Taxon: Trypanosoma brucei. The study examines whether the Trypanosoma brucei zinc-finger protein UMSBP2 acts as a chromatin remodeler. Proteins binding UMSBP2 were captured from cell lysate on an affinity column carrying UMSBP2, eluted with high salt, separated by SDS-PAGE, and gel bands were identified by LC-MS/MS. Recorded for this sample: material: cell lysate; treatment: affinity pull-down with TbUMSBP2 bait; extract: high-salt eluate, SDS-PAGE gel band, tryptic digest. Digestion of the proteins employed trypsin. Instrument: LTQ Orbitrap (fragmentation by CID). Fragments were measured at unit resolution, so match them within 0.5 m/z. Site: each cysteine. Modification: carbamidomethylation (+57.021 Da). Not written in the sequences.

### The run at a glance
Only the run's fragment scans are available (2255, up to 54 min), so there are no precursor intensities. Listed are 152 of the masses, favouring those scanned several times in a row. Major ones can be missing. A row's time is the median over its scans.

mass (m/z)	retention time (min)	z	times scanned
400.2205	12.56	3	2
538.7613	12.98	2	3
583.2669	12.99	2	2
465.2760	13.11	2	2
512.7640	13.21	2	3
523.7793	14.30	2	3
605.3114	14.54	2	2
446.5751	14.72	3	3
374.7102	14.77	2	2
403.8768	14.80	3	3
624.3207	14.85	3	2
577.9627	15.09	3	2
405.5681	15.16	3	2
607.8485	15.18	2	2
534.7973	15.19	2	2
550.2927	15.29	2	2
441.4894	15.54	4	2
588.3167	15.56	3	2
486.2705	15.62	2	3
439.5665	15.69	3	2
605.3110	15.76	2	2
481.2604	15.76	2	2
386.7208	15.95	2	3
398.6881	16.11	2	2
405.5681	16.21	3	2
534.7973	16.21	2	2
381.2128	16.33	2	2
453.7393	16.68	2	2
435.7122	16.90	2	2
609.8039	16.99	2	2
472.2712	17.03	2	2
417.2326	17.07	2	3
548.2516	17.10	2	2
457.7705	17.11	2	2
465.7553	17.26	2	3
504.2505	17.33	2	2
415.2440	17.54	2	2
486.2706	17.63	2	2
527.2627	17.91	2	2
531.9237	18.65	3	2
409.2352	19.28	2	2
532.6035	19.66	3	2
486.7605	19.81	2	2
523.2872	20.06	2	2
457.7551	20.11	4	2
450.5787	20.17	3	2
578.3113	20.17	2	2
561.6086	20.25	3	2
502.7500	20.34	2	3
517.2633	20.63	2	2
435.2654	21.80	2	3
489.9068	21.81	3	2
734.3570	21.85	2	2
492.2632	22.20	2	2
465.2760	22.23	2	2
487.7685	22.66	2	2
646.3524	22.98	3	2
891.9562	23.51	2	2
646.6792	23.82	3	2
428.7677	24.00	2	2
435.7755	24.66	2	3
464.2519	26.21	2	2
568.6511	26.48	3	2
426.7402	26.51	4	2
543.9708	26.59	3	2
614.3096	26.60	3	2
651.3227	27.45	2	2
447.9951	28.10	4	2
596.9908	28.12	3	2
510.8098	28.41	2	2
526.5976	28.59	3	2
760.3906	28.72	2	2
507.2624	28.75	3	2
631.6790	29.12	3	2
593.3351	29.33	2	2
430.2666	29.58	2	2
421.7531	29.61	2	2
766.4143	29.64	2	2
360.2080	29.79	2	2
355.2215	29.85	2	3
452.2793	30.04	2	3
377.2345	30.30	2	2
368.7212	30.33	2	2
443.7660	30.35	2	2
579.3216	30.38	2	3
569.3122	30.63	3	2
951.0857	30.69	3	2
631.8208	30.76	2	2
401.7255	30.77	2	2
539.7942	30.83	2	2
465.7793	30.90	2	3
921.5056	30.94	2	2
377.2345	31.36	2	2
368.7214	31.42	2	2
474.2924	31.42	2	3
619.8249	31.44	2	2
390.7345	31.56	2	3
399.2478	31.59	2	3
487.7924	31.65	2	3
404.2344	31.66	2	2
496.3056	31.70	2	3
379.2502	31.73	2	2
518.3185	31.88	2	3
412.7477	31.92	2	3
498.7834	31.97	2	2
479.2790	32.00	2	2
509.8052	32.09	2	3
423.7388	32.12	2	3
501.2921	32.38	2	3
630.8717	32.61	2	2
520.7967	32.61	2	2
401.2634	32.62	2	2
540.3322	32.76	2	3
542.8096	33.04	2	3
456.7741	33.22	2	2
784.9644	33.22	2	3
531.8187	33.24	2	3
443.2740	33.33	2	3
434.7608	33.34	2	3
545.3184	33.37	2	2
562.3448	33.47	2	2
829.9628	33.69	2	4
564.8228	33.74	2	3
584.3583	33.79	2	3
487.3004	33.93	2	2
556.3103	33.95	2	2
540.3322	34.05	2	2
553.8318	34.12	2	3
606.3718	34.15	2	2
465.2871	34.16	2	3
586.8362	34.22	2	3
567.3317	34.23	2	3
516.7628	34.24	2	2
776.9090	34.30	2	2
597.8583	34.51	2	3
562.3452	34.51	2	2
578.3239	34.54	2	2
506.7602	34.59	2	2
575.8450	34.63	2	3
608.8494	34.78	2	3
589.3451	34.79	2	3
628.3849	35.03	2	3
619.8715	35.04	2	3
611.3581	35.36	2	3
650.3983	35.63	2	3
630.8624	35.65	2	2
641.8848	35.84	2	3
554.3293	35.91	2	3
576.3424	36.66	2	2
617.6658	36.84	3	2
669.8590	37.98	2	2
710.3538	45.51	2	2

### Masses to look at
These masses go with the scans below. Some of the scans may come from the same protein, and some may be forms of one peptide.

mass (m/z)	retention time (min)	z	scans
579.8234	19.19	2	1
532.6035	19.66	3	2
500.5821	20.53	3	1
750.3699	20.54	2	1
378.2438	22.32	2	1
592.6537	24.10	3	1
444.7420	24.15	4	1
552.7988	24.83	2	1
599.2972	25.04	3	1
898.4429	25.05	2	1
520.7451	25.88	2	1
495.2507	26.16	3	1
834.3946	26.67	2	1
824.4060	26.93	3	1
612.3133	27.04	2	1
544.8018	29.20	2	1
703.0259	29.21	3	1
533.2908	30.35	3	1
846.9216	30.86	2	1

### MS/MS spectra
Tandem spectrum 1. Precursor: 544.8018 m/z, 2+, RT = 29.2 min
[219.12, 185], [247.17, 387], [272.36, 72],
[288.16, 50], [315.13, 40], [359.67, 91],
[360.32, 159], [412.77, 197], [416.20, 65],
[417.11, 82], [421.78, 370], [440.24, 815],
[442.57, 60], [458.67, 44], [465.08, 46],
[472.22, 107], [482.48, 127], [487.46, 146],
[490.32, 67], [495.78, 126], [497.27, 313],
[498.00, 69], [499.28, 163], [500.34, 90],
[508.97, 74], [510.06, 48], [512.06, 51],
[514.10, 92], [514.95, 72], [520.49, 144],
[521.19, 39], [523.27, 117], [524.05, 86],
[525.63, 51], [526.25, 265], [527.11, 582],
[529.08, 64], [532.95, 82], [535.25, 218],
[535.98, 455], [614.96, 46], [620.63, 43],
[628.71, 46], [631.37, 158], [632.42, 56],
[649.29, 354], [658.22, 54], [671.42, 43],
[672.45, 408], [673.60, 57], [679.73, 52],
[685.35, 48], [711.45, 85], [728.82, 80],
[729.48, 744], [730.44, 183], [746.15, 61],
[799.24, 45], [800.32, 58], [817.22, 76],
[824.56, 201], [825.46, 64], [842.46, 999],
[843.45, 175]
What each peak is: 219.12 (a2), 247.17 (b2), 272.36 (y2), 360.32 (b3), 417.11 (b4), 421.78 (y8²⁺), 440.24 (y4), 523.27 (y5-H2O), 535.98 (p-H2O²⁺), 631.37 (b6-H2O), 632.42 (b6-H2O+i), 649.29 (b6), 672.45 (y6), 673.60 (y6+i), 711.45 (y7-H2O), 729.48 (y7), 730.44 (y7+i), 824.56 (y8-H2O), 842.46 (y8), 843.45 (y8+i)
Proposed sequence: VFLGMTPAPR
Match probability: 0.99

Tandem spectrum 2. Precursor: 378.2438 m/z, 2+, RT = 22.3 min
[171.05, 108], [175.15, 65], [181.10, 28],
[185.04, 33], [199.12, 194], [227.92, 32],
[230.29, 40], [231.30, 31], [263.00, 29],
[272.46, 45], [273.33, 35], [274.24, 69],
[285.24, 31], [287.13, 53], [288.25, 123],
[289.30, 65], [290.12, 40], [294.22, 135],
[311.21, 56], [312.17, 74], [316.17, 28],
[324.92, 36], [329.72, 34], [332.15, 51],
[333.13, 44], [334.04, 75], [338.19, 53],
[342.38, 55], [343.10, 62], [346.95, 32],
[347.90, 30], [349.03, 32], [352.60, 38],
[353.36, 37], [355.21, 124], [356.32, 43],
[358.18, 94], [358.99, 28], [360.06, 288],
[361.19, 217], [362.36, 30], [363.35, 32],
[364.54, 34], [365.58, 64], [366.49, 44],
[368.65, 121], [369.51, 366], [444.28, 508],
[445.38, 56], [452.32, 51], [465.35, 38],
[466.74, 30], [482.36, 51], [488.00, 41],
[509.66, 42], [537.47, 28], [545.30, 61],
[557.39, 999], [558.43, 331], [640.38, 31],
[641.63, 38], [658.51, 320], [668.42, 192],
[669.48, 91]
What each peak is: 171.05 (a2), 175.15 (y1), 181.10 (b2-H2O), 199.12 (b2), 274.24 (y2), 294.22 (b3-H2O), 312.17 (b3), 355.21 (y3-H2O or a4), 369.51 (p-H2O²⁺), 444.28 (y4), 445.38 (y4+i), 482.36 (b5), 557.39 (y5), 558.43 (y5+i), 640.38 (y6-H2O), 658.51 (y6)
Proposed sequence: PTLAVVR
Match probability: 0.95

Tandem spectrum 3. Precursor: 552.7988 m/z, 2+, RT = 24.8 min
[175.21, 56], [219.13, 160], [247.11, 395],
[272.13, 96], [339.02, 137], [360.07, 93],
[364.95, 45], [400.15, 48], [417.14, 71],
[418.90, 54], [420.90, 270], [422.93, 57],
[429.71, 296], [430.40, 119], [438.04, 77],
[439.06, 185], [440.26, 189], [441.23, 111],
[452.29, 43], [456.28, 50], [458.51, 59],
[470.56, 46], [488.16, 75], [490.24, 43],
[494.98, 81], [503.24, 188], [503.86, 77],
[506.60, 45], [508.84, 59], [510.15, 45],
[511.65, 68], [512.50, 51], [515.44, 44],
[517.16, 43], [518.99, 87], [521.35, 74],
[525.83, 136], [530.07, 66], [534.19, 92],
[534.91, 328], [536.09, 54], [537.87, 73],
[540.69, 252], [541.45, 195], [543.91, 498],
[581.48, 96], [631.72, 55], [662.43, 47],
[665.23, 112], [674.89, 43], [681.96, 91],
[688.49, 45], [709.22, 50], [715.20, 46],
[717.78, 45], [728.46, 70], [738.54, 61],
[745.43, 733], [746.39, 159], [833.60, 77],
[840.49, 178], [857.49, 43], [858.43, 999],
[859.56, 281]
Relative to scan 1, the neutral mass is about 15.99 Da heavier. The peaks in common include that scan's b2, b3, b4, y2 and y4. Shifted by that mass, divided by the ion's charge: that scan's b6 to 665.23, y7 to 745.43, y8 to 858.43, y8²⁺ to 429.71.
What each peak is: 175.21 (y1), 219.13 (a2), 247.11 (b2), 272.13 (y2), 360.07 (b3), 417.14 (b4), 429.71 (y8²⁺), 440.26 (y4), 503.24 (y9²⁺), 543.91 (p-H2O²⁺), 665.23 (b6), 745.43 (y7), 746.39 (y7+i), 840.49 (y8-H2O), 858.43 (y8), 859.56 (y8+i)
Proposed sequence: VFLGM(ox)TPAPR
Match probability: 0.99

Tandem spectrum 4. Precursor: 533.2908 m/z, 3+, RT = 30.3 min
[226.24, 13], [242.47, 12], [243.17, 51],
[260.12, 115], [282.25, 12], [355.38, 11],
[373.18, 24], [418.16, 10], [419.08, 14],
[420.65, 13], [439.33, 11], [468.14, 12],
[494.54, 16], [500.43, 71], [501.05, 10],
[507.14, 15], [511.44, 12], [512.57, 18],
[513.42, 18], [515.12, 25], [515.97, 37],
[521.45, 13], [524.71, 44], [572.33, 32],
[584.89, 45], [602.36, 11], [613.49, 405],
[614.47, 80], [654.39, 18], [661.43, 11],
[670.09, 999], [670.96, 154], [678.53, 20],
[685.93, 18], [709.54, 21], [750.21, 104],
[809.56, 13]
What each peak is: 243.17 (y2-NH3), 260.12 (b2 or y2), 373.18 (b3), 500.43 (y14³⁺), 572.33 (y5), 584.89 (y11²⁺), 613.49 (y12²⁺), 670.09 (y13²⁺ or b13²⁺), 709.54 (y6), 750.21 (y14²⁺)
Proposed sequence: VCIGGFGVVHPNTLK
Match probability: 0.99

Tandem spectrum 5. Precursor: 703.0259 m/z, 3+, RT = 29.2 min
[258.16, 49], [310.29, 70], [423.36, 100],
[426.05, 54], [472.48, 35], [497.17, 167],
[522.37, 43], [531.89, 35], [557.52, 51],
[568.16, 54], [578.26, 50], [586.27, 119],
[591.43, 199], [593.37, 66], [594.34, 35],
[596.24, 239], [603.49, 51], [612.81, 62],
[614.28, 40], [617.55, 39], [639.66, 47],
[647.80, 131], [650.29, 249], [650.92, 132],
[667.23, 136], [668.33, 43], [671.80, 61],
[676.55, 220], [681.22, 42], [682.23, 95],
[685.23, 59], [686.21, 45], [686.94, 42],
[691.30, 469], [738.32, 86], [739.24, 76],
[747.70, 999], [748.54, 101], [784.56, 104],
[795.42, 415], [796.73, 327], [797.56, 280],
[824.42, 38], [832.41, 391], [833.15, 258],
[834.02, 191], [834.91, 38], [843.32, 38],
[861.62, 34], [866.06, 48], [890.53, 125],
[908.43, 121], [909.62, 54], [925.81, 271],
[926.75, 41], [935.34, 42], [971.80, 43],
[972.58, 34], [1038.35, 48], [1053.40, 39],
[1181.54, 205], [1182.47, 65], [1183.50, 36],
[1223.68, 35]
What each peak is: 258.16 (b2), 310.29 (y2), 423.36 (y3), 497.17 (b5-H2O), 522.37 (y4), 586.27 (a6), 591.43 (b12-H2O²⁺), 593.37 (y5), 596.24 (b6-H2O), 614.28 (b6), 647.80 (b13-H2O²⁺), 667.23 (b7-H2O or y12-H2O²⁺), 676.55 (y12²⁺), 685.23 (b7), 691.30 (b14-H2O²⁺ or y6-NH3), 738.32 (b8-H2O or y14-H2O²⁺), 747.70 (y14²⁺), 784.56 (b16-H2O²⁺), 795.42 (y7), 796.73 (y15²⁺), 832.41 (y16²⁺), 890.53 (y8-H2O or b18-H2O²⁺), 908.43 (y8), 909.62 (y8+i), 925.81 (y18²⁺), 1181.54 (b12-H2O), 1182.47 (b12-H2O+i), 1223.68 (y11)
Proposed sequence: EQGEAVAAKGEELSDAVIYK
Match probability: 0.99

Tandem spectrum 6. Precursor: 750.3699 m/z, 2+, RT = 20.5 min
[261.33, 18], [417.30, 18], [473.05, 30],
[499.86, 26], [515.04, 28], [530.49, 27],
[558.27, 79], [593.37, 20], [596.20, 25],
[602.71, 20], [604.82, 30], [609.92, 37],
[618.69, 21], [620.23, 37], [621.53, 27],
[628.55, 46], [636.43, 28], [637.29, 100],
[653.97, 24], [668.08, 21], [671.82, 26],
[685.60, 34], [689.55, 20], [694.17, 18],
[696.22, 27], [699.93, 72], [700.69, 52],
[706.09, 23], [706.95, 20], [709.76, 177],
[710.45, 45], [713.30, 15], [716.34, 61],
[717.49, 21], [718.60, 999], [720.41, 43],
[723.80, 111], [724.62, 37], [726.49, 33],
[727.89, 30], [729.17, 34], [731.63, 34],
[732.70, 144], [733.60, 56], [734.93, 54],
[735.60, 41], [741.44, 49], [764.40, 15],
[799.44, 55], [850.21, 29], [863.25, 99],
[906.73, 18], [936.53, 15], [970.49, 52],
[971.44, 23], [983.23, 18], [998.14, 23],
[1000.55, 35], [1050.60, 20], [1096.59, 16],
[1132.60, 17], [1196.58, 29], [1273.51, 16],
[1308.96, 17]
What each peak is: 417.30 (y3), 530.49 (y4), 593.37 (y10²⁺), 620.23 (b6-NH3), 637.29 (b6), 716.34 (y6), 717.49 (y6+i), 741.44 (p-H2O²⁺), 863.25 (y7), 970.49 (b9), 971.44 (b9+i), 1000.55 (y8), 1196.58 (b11)
Proposed sequence: LNSANHM(ox)GELLER
Match probability: 0.99

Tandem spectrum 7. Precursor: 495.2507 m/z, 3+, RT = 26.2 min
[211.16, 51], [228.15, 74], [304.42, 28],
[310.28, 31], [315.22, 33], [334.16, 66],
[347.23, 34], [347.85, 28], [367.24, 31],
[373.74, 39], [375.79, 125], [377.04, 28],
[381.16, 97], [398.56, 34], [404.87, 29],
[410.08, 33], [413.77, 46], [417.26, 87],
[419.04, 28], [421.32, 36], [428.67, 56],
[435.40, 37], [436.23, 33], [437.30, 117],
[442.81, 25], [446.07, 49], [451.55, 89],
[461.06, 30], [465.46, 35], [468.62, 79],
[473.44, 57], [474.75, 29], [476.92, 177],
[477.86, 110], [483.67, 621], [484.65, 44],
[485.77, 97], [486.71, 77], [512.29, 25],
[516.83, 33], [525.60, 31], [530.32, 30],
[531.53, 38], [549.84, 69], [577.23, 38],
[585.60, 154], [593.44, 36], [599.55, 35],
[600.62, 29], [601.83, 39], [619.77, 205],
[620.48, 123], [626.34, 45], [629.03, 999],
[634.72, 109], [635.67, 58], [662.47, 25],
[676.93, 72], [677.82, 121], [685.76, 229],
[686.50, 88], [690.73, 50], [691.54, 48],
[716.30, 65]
Compared with scan 6, this peptide measures about 15.99 Da lighter. The peaks in common include that scan's y3 and y4. Moved by the same mass, divided by the ion's charge: scan 6's y10²⁺ to 585.60.
What each peak is: 228.15 (b2), 315.22 (b3), 375.79 (b7-H2O²⁺), 417.26 (y3), 483.67 (y8-H2O²⁺), 530.32 (y4), 585.60 (y10²⁺), 619.77 (y11-H2O²⁺), 629.03 (y11²⁺), 685.76 (y12²⁺)
Proposed sequence: LNSANHMGELLER
Match probability: 0.99

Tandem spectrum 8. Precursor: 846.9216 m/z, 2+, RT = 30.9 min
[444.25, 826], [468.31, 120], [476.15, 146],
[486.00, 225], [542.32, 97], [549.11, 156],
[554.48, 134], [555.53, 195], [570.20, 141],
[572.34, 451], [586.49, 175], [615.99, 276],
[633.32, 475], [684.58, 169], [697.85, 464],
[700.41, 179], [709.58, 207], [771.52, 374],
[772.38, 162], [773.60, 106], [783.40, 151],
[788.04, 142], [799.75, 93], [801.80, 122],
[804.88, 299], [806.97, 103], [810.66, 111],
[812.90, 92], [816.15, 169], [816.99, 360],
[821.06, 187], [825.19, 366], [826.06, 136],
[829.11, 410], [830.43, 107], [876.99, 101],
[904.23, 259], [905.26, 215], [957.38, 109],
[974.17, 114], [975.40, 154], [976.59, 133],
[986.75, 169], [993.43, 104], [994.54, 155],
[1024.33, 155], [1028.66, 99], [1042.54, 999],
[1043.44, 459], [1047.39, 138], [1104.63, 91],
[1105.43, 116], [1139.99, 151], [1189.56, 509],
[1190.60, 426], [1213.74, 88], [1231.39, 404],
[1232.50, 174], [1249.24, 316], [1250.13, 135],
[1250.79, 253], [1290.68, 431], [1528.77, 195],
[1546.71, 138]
What each peak is: 444.25 (y4), 476.15 (a4), 572.34 (y5), 633.32 (b5-H2O), 700.41 (y6), 771.52 (y7), 772.38 (y7+i), 975.40 (b9-H2O), 993.43 (b9), 1042.54 (y10), 1043.44 (y10+i), 1189.56 (y11), 1190.60 (y11+i), 1290.68 (y12), 1528.77 (b14-H2O), 1546.71 (b14)
Proposed sequence: ECLTFGDVAQQPLSK
Match probability: 0.99

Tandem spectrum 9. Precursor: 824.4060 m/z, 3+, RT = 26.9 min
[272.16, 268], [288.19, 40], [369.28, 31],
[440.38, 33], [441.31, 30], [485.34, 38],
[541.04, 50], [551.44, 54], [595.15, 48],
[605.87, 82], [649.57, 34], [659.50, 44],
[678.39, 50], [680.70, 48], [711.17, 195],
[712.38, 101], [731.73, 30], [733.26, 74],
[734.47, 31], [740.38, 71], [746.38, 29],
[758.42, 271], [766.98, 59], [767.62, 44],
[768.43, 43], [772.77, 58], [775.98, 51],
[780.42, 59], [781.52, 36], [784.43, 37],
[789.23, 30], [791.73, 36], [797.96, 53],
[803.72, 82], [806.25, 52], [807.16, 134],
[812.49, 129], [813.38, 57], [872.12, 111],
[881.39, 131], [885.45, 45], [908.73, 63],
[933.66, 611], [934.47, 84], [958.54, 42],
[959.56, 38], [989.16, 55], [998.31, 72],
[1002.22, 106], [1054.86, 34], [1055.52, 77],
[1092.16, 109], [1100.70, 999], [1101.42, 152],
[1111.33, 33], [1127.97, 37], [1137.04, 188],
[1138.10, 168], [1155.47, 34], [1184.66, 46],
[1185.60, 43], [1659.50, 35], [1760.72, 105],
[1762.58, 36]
What each peak is: 272.16 (y2), 649.57 (y11²⁺), 711.17 (y6), 758.42 (y20³⁺), 812.49 (y7), 813.38 (y7+i), 872.12 (b16-H2O²⁺), 881.39 (b16²⁺), 933.66 (y17²⁺), 1100.70 (b20²⁺), 1127.97 (y20-H2O²⁺), 1137.04 (y20²⁺), 1659.50 (b15), 1760.72 (b16)
Proposed sequence: VVYDEPTPDGTKEEVTPNLDPR
Match probability: 0.90

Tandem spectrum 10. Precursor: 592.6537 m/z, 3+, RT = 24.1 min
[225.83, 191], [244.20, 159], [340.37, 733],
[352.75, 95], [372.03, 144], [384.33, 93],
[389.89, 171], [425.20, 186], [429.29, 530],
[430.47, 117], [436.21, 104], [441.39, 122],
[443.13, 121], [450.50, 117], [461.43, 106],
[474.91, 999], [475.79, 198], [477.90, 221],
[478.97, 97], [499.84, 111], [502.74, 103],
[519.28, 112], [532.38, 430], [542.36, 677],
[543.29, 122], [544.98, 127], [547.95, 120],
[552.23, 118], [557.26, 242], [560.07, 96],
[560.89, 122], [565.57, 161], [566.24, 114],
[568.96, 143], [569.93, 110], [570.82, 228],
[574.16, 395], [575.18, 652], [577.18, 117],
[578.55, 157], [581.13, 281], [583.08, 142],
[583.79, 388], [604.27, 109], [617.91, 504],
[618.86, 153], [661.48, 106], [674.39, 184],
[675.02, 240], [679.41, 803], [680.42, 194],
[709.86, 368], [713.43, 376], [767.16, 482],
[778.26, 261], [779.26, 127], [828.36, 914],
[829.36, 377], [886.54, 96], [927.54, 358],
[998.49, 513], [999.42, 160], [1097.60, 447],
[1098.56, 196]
What each peak is: 244.20 (y2), 340.37 (y6²⁺ or y3-H2O), 384.33 (b3), 389.89 (y7²⁺), 425.20 (y8²⁺), 429.29 (y4), 430.47 (y4+i), 474.91 (y9²⁺), 499.84 (b9²⁺), 532.38 (y10²⁺), 542.36 (y5), 543.29 (y5+i), 617.91 (b11²⁺), 674.39 (b12²⁺), 679.41 (y6), 680.42 (y6+i), 709.86 (b13²⁺), 713.43 (b6), 767.16 (b14²⁺), 828.36 (b7), 829.36 (b7+i), 927.54 (b8), 998.49 (b9), 999.42 (b9+i), 1097.60 (b10), 1098.56 (b10+i)
Proposed sequence: LNRVDDDVAVHIANPK
Match probability: 0.99

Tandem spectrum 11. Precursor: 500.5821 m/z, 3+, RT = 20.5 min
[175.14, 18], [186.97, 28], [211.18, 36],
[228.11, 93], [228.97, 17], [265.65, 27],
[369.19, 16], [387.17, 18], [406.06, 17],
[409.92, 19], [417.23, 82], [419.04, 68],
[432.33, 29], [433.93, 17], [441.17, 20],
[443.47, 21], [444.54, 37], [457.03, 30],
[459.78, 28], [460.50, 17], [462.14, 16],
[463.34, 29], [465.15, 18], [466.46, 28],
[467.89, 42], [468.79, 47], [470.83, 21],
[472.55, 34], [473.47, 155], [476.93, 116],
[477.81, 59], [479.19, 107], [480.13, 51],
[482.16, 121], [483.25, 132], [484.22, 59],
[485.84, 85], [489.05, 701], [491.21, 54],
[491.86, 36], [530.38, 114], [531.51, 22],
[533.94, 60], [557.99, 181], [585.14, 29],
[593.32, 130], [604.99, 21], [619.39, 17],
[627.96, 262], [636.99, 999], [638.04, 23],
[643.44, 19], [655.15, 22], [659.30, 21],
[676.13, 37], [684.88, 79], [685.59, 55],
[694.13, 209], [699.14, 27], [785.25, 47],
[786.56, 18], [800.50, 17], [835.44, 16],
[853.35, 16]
Same neutral mass as scan 6, at another charge and at about the same time. Shared peaks include that scan's y3, y4 and y10²⁺.
What each peak is: 211.18 (b2-NH3), 228.11 (b2), 417.23 (y3), 432.33 (y7²⁺), 476.93 (b9-H2O²⁺), 482.16 (b5-H2O), 483.25 (b5-NH3), 485.84 (b9²⁺), 530.38 (y4), 531.51 (y4+i), 557.99 (y9²⁺), 593.32 (y10²⁺), 627.96 (y11-H2O²⁺), 636.99 (y11²⁺), 659.30 (y5), 694.13 (y12²⁺)
Proposed sequence: LNSANHM(ox)GELLER
Match probability: 0.98

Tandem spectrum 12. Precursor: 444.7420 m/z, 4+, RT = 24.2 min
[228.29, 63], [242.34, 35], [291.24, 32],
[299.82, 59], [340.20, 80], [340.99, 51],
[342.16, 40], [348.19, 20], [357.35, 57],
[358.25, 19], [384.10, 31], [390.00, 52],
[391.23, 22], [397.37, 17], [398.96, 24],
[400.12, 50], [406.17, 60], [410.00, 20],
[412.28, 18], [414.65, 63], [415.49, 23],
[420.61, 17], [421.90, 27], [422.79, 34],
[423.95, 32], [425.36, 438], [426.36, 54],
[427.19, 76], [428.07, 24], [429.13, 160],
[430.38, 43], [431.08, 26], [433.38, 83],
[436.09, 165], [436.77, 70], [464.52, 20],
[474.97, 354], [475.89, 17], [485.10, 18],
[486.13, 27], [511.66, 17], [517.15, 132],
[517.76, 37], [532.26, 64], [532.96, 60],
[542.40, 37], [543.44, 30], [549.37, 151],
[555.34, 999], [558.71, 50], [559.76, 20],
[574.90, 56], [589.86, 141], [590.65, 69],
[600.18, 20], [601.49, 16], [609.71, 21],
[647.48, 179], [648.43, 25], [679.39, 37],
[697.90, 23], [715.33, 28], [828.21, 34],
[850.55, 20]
The same neutral mass as scan 10, at another charge and at about the same time. The peaks in common include scan 10's b3, y4, y5, y6, y8²⁺, y9²⁺ and y10²⁺.
What each peak is: 384.10 (b3), 425.36 (y8²⁺), 429.13 (y4), 474.97 (y9²⁺), 517.15 (y14³⁺), 532.26 (y10²⁺), 542.40 (y5), 549.37 (b10²⁺), 555.34 (y15³⁺), 589.86 (y11²⁺), 647.48 (y12²⁺), 679.39 (y6)
Proposed sequence: LNRVDDDVAVHIANPK
Match probability: 0.99

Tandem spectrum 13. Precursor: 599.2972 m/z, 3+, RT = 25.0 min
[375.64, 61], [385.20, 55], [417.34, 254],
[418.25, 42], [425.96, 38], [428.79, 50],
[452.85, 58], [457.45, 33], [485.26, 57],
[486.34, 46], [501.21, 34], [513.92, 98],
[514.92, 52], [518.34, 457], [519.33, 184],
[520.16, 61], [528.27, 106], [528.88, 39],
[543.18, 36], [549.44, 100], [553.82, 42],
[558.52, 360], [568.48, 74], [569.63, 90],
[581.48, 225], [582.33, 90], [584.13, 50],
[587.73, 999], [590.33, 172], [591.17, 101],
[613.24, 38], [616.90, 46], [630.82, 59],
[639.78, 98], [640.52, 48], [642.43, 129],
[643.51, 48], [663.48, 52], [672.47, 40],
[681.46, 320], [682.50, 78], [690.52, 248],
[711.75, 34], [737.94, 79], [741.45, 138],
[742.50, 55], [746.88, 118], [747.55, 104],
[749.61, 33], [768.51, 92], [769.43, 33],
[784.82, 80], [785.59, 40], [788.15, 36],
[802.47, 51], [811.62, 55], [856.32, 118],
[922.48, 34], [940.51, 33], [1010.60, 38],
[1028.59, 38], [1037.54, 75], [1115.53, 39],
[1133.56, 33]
What each peak is: 417.34 (y3), 418.25 (y3+i), 428.79 (b8²⁺), 457.45 (b9²⁺), 518.34 (y4), 519.33 (y4+i), 528.27 (y9²⁺), 549.44 (b11-H2O²⁺), 558.52 (b11²⁺), 639.78 (b12²⁺), 642.43 (b6), 643.51 (b6+i), 663.48 (y5-H2O), 681.46 (y5), 682.50 (y5+i), 690.52 (b13²⁺), 741.45 (b7), 742.50 (b7+i), 746.88 (b14²⁺), 768.51 (y6), 769.43 (y6+i), 811.62 (b15²⁺), 922.48 (y8-H2O), 940.51 (y8), 1028.59 (b10), 1037.54 (y9-H2O), 1115.53 (b11)
Proposed sequence: KVGEEVVDGDSYTLER
Match probability: 0.99

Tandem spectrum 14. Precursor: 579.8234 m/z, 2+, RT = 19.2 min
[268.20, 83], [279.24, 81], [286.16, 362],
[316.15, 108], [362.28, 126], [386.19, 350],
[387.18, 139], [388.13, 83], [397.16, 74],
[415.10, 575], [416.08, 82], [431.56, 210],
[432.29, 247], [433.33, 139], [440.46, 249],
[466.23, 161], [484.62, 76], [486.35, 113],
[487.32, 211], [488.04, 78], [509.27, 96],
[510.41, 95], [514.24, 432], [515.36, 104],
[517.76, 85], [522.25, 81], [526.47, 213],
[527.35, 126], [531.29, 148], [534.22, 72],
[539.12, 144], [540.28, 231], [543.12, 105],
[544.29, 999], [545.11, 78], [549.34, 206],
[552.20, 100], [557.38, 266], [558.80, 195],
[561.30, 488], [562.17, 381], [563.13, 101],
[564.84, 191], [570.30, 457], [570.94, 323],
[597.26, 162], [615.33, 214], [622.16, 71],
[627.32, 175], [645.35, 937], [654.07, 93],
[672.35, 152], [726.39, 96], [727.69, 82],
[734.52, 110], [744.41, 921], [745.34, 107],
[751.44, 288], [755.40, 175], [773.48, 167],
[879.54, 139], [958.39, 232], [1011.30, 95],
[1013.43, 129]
What each peak is: 316.15 (b3), 386.19 (y4), 397.16 (b4-H2O), 415.10 (b4), 416.08 (b4+i), 486.35 (a5), 487.32 (y5), 514.24 (b5), 515.36 (b5+i), 544.29 (y6), 545.11 (y6+i), 570.94 (p-H2O²⁺), 597.26 (b6-H2O), 615.33 (b6), 627.32 (y7-H2O), 645.35 (y7), 672.35 (b7), 726.39 (y8-H2O), 744.41 (y8), 745.34 (y8+i), 755.40 (b8-H2O), 773.48 (b8), 958.39 (y10)
Proposed sequence: VTDVVTGTPAAK
Match probability: 0.99

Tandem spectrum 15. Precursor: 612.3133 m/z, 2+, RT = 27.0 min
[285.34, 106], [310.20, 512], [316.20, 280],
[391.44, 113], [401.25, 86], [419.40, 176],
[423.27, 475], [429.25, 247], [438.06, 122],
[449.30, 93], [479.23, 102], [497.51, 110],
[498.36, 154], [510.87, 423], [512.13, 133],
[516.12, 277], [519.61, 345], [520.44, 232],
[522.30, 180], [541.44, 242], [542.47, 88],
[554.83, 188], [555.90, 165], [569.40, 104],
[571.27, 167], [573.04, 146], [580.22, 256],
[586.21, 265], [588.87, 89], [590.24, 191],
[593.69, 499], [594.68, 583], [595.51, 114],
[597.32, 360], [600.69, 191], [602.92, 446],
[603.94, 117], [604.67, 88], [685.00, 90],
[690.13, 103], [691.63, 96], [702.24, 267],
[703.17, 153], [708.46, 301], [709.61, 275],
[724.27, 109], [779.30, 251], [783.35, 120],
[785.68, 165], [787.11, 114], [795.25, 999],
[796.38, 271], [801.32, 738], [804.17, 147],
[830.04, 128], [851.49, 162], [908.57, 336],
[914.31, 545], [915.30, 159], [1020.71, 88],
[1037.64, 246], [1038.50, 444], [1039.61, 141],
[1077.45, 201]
Against scan 5, the neutral mass is about 883.44 Da lighter. Recurring here: scan 5's y2, y3, y4, y5, y7 and y8.
What each peak is: 310.20 (y2), 316.20 (b3), 401.25 (a4), 423.27 (y3), 429.25 (b4), 516.12 (b5), 519.61 (y9²⁺), 522.30 (y4), 593.69 (y5), 602.92 (p-H2O²⁺), 702.24 (b7), 703.17 (b7+i), 708.46 (y6), 783.35 (b8-H2O), 795.25 (y7), 796.38 (y7+i), 801.32 (b8), 908.57 (y8), 914.31 (b9), 915.30 (b9+i), 1037.64 (y9), 1077.45 (b10)
Proposed sequence: GEELSDAVIYK
Match probability: 0.99

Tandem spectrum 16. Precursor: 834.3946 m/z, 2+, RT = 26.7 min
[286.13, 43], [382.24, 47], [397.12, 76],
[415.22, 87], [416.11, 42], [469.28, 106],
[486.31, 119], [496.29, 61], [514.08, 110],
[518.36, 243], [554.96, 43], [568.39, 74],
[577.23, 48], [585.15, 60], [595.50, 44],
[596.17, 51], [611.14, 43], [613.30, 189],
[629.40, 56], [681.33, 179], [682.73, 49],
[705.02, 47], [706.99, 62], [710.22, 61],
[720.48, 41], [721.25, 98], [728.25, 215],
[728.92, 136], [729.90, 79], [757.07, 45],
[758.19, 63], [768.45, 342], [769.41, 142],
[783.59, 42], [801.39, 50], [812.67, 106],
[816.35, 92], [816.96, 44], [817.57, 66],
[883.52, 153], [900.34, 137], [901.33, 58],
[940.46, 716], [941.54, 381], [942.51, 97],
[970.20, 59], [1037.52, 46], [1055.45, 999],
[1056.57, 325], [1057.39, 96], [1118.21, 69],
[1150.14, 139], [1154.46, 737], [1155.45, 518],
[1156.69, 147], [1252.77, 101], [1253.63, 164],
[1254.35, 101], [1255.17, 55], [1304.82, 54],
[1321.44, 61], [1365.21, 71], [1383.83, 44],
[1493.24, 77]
Compared with scan 13, this peptide measures about 128.10 Da lighter. Recurring here: scan 13's y4, y5, y6 and y8. Moved by the same mass: that scan's b6 to 514.08 (b5 here), b7 to 613.30 (b6 here), b10 to 900.34 (b9 here).
What each peak is: 397.12 (b4-H2O), 415.22 (b4), 486.31 (a5), 496.29 (b5-H2O), 514.08 (b5), 518.36 (y4), 613.30 (b6), 681.33 (y5), 710.22 (b7-H2O), 728.25 (b7), 768.45 (y6), 769.41 (y6+i), 883.52 (y7), 900.34 (b9), 901.33 (b9+i), 940.46 (y8), 941.54 (y8+i), 1037.52 (y9-H2O), 1055.45 (y9), 1056.57 (y9+i), 1154.46 (y10), 1155.45 (y10+i), 1253.63 (y11)
Proposed sequence: VGEEVVDGDSYTLER
Match probability: 0.99

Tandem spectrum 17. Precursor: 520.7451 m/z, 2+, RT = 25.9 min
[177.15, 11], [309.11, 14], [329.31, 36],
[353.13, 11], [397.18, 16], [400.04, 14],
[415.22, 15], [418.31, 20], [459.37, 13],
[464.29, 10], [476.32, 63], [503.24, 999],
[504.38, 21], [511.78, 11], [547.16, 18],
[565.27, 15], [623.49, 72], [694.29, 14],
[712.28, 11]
What each peak is: 329.31 (y3), 476.32 (y4), 623.49 (y5)
Proposed sequence: SSDGAFFPGR
Match probability: 0.90

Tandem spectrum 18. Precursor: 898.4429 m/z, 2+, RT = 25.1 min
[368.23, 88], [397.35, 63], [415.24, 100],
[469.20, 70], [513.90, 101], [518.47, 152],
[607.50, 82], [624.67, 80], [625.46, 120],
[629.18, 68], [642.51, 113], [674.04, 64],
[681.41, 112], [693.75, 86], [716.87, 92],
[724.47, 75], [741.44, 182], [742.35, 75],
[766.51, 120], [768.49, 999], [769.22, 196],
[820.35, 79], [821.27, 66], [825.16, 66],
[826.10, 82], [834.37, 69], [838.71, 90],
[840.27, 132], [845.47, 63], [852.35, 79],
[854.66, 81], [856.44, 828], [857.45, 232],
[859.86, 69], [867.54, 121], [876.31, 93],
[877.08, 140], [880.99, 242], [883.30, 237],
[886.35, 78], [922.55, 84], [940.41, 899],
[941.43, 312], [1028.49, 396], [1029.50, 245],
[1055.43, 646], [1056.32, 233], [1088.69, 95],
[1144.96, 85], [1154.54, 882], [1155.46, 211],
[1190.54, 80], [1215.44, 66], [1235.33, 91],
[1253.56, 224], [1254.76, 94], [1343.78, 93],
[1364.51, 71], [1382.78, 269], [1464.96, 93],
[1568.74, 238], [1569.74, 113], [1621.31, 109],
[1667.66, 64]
Same neutral mass as scan 13, in a different charge state and at about the same time. The peaks in common include that scan's b6, b7, b10, y5, y6 and y8.
What each peak is: 397.35 (b4-NH3), 625.46 (b6-NH3), 642.51 (b6), 681.41 (y5), 724.47 (b7-NH3), 741.44 (b7), 742.35 (b7+i), 768.49 (y6), 834.37 (y15²⁺), 856.44 (b8), 857.45 (b8+i), 883.30 (y7), 940.41 (y8), 941.43 (y8+i), 1028.49 (b10), 1029.50 (b10+i), 1055.43 (y9), 1056.32 (y9+i), 1154.54 (y10), 1155.46 (y10+i), 1253.56 (y11), 1364.51 (y12-H2O), 1382.78 (y12), 1568.74 (y14), 1569.74 (y14+i), 1667.66 (y15)
Proposed sequence: KVGEEVVDGDSYTLER
Match probability: 0.99

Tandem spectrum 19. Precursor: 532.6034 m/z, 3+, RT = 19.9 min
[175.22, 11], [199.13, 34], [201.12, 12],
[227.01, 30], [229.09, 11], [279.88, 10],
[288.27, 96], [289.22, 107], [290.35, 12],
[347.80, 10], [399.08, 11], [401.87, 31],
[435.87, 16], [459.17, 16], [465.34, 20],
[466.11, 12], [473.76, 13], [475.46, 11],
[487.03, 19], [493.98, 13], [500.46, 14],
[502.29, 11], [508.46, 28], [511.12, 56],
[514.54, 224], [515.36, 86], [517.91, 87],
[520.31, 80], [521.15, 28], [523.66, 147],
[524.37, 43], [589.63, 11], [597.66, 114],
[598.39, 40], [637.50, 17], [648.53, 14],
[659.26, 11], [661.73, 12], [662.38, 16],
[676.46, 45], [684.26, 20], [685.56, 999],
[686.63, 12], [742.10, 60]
What each peak is: none
Proposed sequence: no peptide assigned

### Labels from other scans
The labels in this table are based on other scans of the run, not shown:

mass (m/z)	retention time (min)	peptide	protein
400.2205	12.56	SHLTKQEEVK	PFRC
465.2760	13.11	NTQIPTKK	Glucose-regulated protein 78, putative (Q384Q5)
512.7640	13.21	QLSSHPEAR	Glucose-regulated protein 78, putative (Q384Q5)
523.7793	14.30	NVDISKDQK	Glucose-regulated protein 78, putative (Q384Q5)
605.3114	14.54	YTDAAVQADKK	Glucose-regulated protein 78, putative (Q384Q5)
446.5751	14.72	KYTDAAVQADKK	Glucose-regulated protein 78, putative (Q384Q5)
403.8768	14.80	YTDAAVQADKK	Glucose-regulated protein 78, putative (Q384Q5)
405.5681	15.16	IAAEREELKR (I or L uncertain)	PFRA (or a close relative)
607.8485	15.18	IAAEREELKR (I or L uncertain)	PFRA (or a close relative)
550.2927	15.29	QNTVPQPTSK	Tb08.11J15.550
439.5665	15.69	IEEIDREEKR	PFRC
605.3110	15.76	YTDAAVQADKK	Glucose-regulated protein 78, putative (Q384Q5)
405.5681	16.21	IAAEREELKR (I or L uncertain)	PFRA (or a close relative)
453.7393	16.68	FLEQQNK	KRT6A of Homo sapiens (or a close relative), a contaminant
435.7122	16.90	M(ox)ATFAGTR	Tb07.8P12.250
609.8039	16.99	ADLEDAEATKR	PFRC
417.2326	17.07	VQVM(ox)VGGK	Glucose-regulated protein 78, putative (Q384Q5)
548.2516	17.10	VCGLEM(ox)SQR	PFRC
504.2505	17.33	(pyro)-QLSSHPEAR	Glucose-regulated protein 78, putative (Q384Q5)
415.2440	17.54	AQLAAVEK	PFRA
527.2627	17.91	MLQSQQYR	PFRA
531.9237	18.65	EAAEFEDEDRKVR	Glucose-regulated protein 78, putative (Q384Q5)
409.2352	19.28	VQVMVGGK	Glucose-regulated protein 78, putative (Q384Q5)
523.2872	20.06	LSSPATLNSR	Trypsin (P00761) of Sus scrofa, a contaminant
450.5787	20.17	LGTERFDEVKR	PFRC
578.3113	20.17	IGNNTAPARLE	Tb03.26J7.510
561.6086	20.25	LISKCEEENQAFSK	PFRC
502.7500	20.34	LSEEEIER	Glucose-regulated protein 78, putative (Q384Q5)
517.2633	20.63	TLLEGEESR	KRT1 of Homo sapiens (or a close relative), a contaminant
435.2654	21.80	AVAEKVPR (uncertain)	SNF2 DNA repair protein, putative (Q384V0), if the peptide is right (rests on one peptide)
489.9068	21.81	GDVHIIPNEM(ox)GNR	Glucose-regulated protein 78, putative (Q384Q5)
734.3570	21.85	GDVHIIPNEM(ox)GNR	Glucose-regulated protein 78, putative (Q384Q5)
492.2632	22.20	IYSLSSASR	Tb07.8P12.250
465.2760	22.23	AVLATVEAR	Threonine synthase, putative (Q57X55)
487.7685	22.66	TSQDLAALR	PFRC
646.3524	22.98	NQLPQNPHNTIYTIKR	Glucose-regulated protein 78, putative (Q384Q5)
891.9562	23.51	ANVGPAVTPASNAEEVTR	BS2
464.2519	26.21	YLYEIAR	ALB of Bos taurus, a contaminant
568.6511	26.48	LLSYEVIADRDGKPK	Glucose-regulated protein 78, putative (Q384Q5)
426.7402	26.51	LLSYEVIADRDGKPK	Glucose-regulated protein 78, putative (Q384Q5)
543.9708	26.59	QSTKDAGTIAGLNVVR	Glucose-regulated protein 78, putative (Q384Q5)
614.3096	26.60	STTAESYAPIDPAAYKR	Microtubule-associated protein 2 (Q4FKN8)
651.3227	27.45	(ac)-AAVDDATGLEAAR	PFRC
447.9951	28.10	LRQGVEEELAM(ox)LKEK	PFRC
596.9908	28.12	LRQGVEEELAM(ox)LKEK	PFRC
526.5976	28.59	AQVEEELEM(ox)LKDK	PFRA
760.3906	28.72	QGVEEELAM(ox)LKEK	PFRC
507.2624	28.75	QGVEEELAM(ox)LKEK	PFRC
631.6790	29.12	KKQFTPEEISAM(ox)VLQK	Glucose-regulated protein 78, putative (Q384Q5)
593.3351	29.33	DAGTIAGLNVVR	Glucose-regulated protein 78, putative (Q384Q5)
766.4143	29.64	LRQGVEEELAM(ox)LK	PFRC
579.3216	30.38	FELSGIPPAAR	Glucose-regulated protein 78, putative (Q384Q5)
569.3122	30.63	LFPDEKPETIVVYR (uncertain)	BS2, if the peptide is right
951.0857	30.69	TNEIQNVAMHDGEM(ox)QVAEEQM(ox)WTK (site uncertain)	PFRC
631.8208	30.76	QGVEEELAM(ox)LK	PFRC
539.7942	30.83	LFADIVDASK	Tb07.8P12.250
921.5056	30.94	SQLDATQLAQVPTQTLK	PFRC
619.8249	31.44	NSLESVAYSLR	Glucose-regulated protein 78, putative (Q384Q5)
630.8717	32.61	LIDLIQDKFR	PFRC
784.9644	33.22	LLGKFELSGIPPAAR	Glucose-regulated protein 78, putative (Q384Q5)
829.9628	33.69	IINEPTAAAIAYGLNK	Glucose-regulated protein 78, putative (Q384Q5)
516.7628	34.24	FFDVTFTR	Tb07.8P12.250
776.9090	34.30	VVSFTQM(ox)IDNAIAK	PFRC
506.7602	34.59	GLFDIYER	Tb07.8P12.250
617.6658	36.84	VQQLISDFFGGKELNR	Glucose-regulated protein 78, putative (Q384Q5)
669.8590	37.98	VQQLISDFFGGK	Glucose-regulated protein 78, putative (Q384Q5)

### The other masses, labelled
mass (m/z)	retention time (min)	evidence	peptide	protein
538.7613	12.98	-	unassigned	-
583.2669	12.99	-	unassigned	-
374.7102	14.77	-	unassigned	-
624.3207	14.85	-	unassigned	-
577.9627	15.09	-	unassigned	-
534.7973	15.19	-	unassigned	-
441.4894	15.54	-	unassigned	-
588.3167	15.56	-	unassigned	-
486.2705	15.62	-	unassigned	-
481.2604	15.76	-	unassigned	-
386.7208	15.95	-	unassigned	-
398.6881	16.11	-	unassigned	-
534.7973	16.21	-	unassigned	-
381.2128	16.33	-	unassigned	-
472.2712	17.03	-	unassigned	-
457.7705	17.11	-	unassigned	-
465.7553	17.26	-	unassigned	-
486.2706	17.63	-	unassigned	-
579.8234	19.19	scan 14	VTDVVTGTPAAK	Tb06.4M18.340
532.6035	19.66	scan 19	unassigned	-
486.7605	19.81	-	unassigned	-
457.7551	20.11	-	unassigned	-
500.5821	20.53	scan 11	LNSANHM(ox)GELLER	phenylalanine--tRNA ligase (Q386S3)
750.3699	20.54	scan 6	LNSANHM(ox)GELLER	phenylalanine--tRNA ligase (Q386S3)
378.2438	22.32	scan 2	PTLAVVR	phenylalanine--tRNA ligase (Q386S3)
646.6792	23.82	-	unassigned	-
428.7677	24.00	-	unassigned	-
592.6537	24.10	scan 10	LNRVDDDVAVHIANPK	phenylalanine--tRNA ligase (Q386S3)
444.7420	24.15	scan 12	LNRVDDDVAVHIANPK	phenylalanine--tRNA ligase (Q386S3)
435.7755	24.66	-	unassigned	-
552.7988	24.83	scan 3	VFLGM(ox)TPAPR	phenylalanine--tRNA ligase (Q386S3)
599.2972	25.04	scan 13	KVGEEVVDGDSYTLER	phenylalanine--tRNA ligase (Q386S3)
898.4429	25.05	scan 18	KVGEEVVDGDSYTLER	phenylalanine--tRNA ligase (Q386S3)
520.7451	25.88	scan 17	SSDGAFFPGR	phenylalanine--tRNA ligase (Q386S3)
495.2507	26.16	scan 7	LNSANHMGELLER	phenylalanine--tRNA ligase (Q386S3)
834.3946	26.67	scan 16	VGEEVVDGDSYTLER	phenylalanine--tRNA ligase (Q386S3)
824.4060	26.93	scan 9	VVYDEPTPDGTKEEVTPNLDPR	phenylalanine--tRNA ligase (Q386S3)
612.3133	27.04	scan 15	GEELSDAVIYK	phenylalanine--tRNA ligase (Q386S3)
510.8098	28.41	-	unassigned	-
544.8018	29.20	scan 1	VFLGMTPAPR	phenylalanine--tRNA ligase (Q386S3)
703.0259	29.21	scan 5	EQGEAVAAKGEELSDAVIYK	phenylalanine--tRNA ligase (Q386S3)
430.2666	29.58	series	likely a PEG-type polymer or detergent, one of a series 44.026 Da apart in neutral mass	-
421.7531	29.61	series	likely a PEG-type polymer or detergent, one of a series 44.026 Da apart in neutral mass	-
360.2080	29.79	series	likely a PEG-type polymer or detergent, one of a series 44.026 Da apart in neutral mass	-
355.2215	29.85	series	likely a PEG-type polymer or detergent, one of a series 44.026 Da apart in neutral mass	-
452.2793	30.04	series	likely a PEG-type polymer or detergent, one of a series 44.026 Da apart in neutral mass	-
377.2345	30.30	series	likely a PEG-type polymer or detergent, one of a series 44.026 Da apart in neutral mass	-
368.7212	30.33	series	likely a PEG-type polymer or detergent, one of a series 44.026 Da apart in neutral mass	-
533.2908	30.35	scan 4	VCIGGFGVVHPNTLK	phenylalanine--tRNA ligase (Q386S3)
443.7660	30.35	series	likely a PEG-type polymer or detergent, one of a series 44.026 Da apart in neutral mass	-
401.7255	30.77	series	likely a PEG-type polymer or detergent, one of a series 44.026 Da apart in neutral mass	-
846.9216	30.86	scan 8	ECLTFGDVAQQPLSK	phenylalanine--tRNA ligase (Q386S3)
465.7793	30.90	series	likely a PEG-type polymer or detergent, one of a series 44.026 Da apart in neutral mass	-
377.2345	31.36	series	likely a PEG-type polymer or detergent, one of a series 44.026 Da apart in neutral mass	-
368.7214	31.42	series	likely a PEG-type polymer or detergent, one of a series 44.026 Da apart in neutral mass	-
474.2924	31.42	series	likely a PEG-type polymer or detergent, one of a series 44.026 Da apart in neutral mass	-
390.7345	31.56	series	likely a PEG-type polymer or detergent, one of a series 44.026 Da apart in neutral mass	-
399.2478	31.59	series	likely a PEG-type polymer or detergent, one of a series 44.026 Da apart in neutral mass	-
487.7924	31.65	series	likely a PEG-type polymer or detergent, one of a series 44.026 Da apart in neutral mass	-
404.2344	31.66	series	likely a PEG-type polymer or detergent, one of a series 44.026 Da apart in neutral mass	-
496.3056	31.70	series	likely a PEG-type polymer or detergent, one of a series 44.026 Da apart in neutral mass	-
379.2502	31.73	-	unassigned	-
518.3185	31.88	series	likely a PEG-type polymer or detergent, one of a series 44.026 Da apart in neutral mass	-
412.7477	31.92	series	likely a PEG-type polymer or detergent, one of a series 44.026 Da apart in neutral mass	-
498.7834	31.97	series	likely a PEG-type polymer or detergent, one of a series 44.026 Da apart in neutral mass	-
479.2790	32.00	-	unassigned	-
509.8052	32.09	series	likely a PEG-type polymer or detergent, one of a series 44.026 Da apart in neutral mass	-
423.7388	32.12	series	likely a PEG-type polymer or detergent, one of a series 44.026 Da apart in neutral mass	-
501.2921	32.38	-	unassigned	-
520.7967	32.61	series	likely a PEG-type polymer or detergent, one of a series 44.026 Da apart in neutral mass	-
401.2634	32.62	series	likely a PEG-type polymer or detergent, one of a series 44.026 Da apart in neutral mass	-
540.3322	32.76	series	likely a PEG-type polymer or detergent, one of a series 44.026 Da apart in neutral mass	-
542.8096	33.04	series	likely a PEG-type polymer or detergent, one of a series 44.026 Da apart in neutral mass	-
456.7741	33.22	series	likely a PEG-type polymer or detergent, one of a series 44.026 Da apart in neutral mass	-
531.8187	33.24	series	likely a PEG-type polymer or detergent, one of a series 44.026 Da apart in neutral mass	-
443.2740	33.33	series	likely a PEG-type polymer or detergent, one of a series 44.026 Da apart in neutral mass	-
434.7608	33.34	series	likely a PEG-type polymer or detergent, one of a series 44.026 Da apart in neutral mass	-
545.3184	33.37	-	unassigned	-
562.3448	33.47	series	likely a PEG-type polymer or detergent, one of a series 44.026 Da apart in neutral mass	-
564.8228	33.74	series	likely a PEG-type polymer or detergent, one of a series 44.026 Da apart in neutral mass	-
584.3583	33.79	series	likely a PEG-type polymer or detergent, one of a series 44.026 Da apart in neutral mass	-
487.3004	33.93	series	likely a PEG-type polymer or detergent, one of a series 44.026 Da apart in neutral mass	-
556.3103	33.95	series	likely a PEG-type polymer or detergent, one of a series 44.026 Da apart in neutral mass	-
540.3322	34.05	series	likely a PEG-type polymer or detergent, one of a series 44.026 Da apart in neutral mass	-
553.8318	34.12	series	likely a PEG-type polymer or detergent, one of a series 44.026 Da apart in neutral mass	-
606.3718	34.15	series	likely a PEG-type polymer or detergent, one of a series 44.026 Da apart in neutral mass	-
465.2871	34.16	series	likely a PEG-type polymer or detergent, one of a series 44.026 Da apart in neutral mass	-
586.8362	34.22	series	likely a PEG-type polymer or detergent, one of a series 44.026 Da apart in neutral mass	-
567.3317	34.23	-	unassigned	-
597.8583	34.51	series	likely a PEG-type polymer or detergent, one of a series 44.026 Da apart in neutral mass	-
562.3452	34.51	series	likely a PEG-type polymer or detergent, one of a series 44.026 Da apart in neutral mass	-
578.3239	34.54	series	likely a PEG-type polymer or detergent, one of a series 44.026 Da apart in neutral mass	-
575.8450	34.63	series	likely a PEG-type polymer or detergent, one of a series 44.026 Da apart in neutral mass	-
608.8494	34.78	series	likely a PEG-type polymer or detergent, one of a series 44.026 Da apart in neutral mass	-
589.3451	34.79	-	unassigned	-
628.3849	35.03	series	likely a PEG-type polymer or detergent, one of a series 44.026 Da apart in neutral mass	-
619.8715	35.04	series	likely a PEG-type polymer or detergent, one of a series 44.026 Da apart in neutral mass	-
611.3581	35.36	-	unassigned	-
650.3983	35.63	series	likely a PEG-type polymer or detergent, one of a series 44.026 Da apart in neutral mass	-
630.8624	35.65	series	likely a PEG-type polymer or detergent, one of a series 44.026 Da apart in neutral mass	-
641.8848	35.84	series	likely a PEG-type polymer or detergent, one of a series 44.026 Da apart in neutral mass	-
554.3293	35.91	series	likely a PEG-type polymer or detergent, one of a series 44.026 Da apart in neutral mass	-
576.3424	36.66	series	likely a PEG-type polymer or detergent, one of a series 44.026 Da apart in neutral mass	-
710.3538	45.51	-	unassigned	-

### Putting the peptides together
- Scans 1, 2, 3, 4, 5, 6, 7, 8, 9, 10, 11, 12, 13, 15, 16, 17 and 18: 12 peptides of phenylalanine--tRNA ligase (Tb11.22.0005, Q386S3). These scans cover residues 2-8, 48-67, 89-98, 297-318, 335-347, 394-408, 440-455, 553-578 and 591-605 of its 624 residues.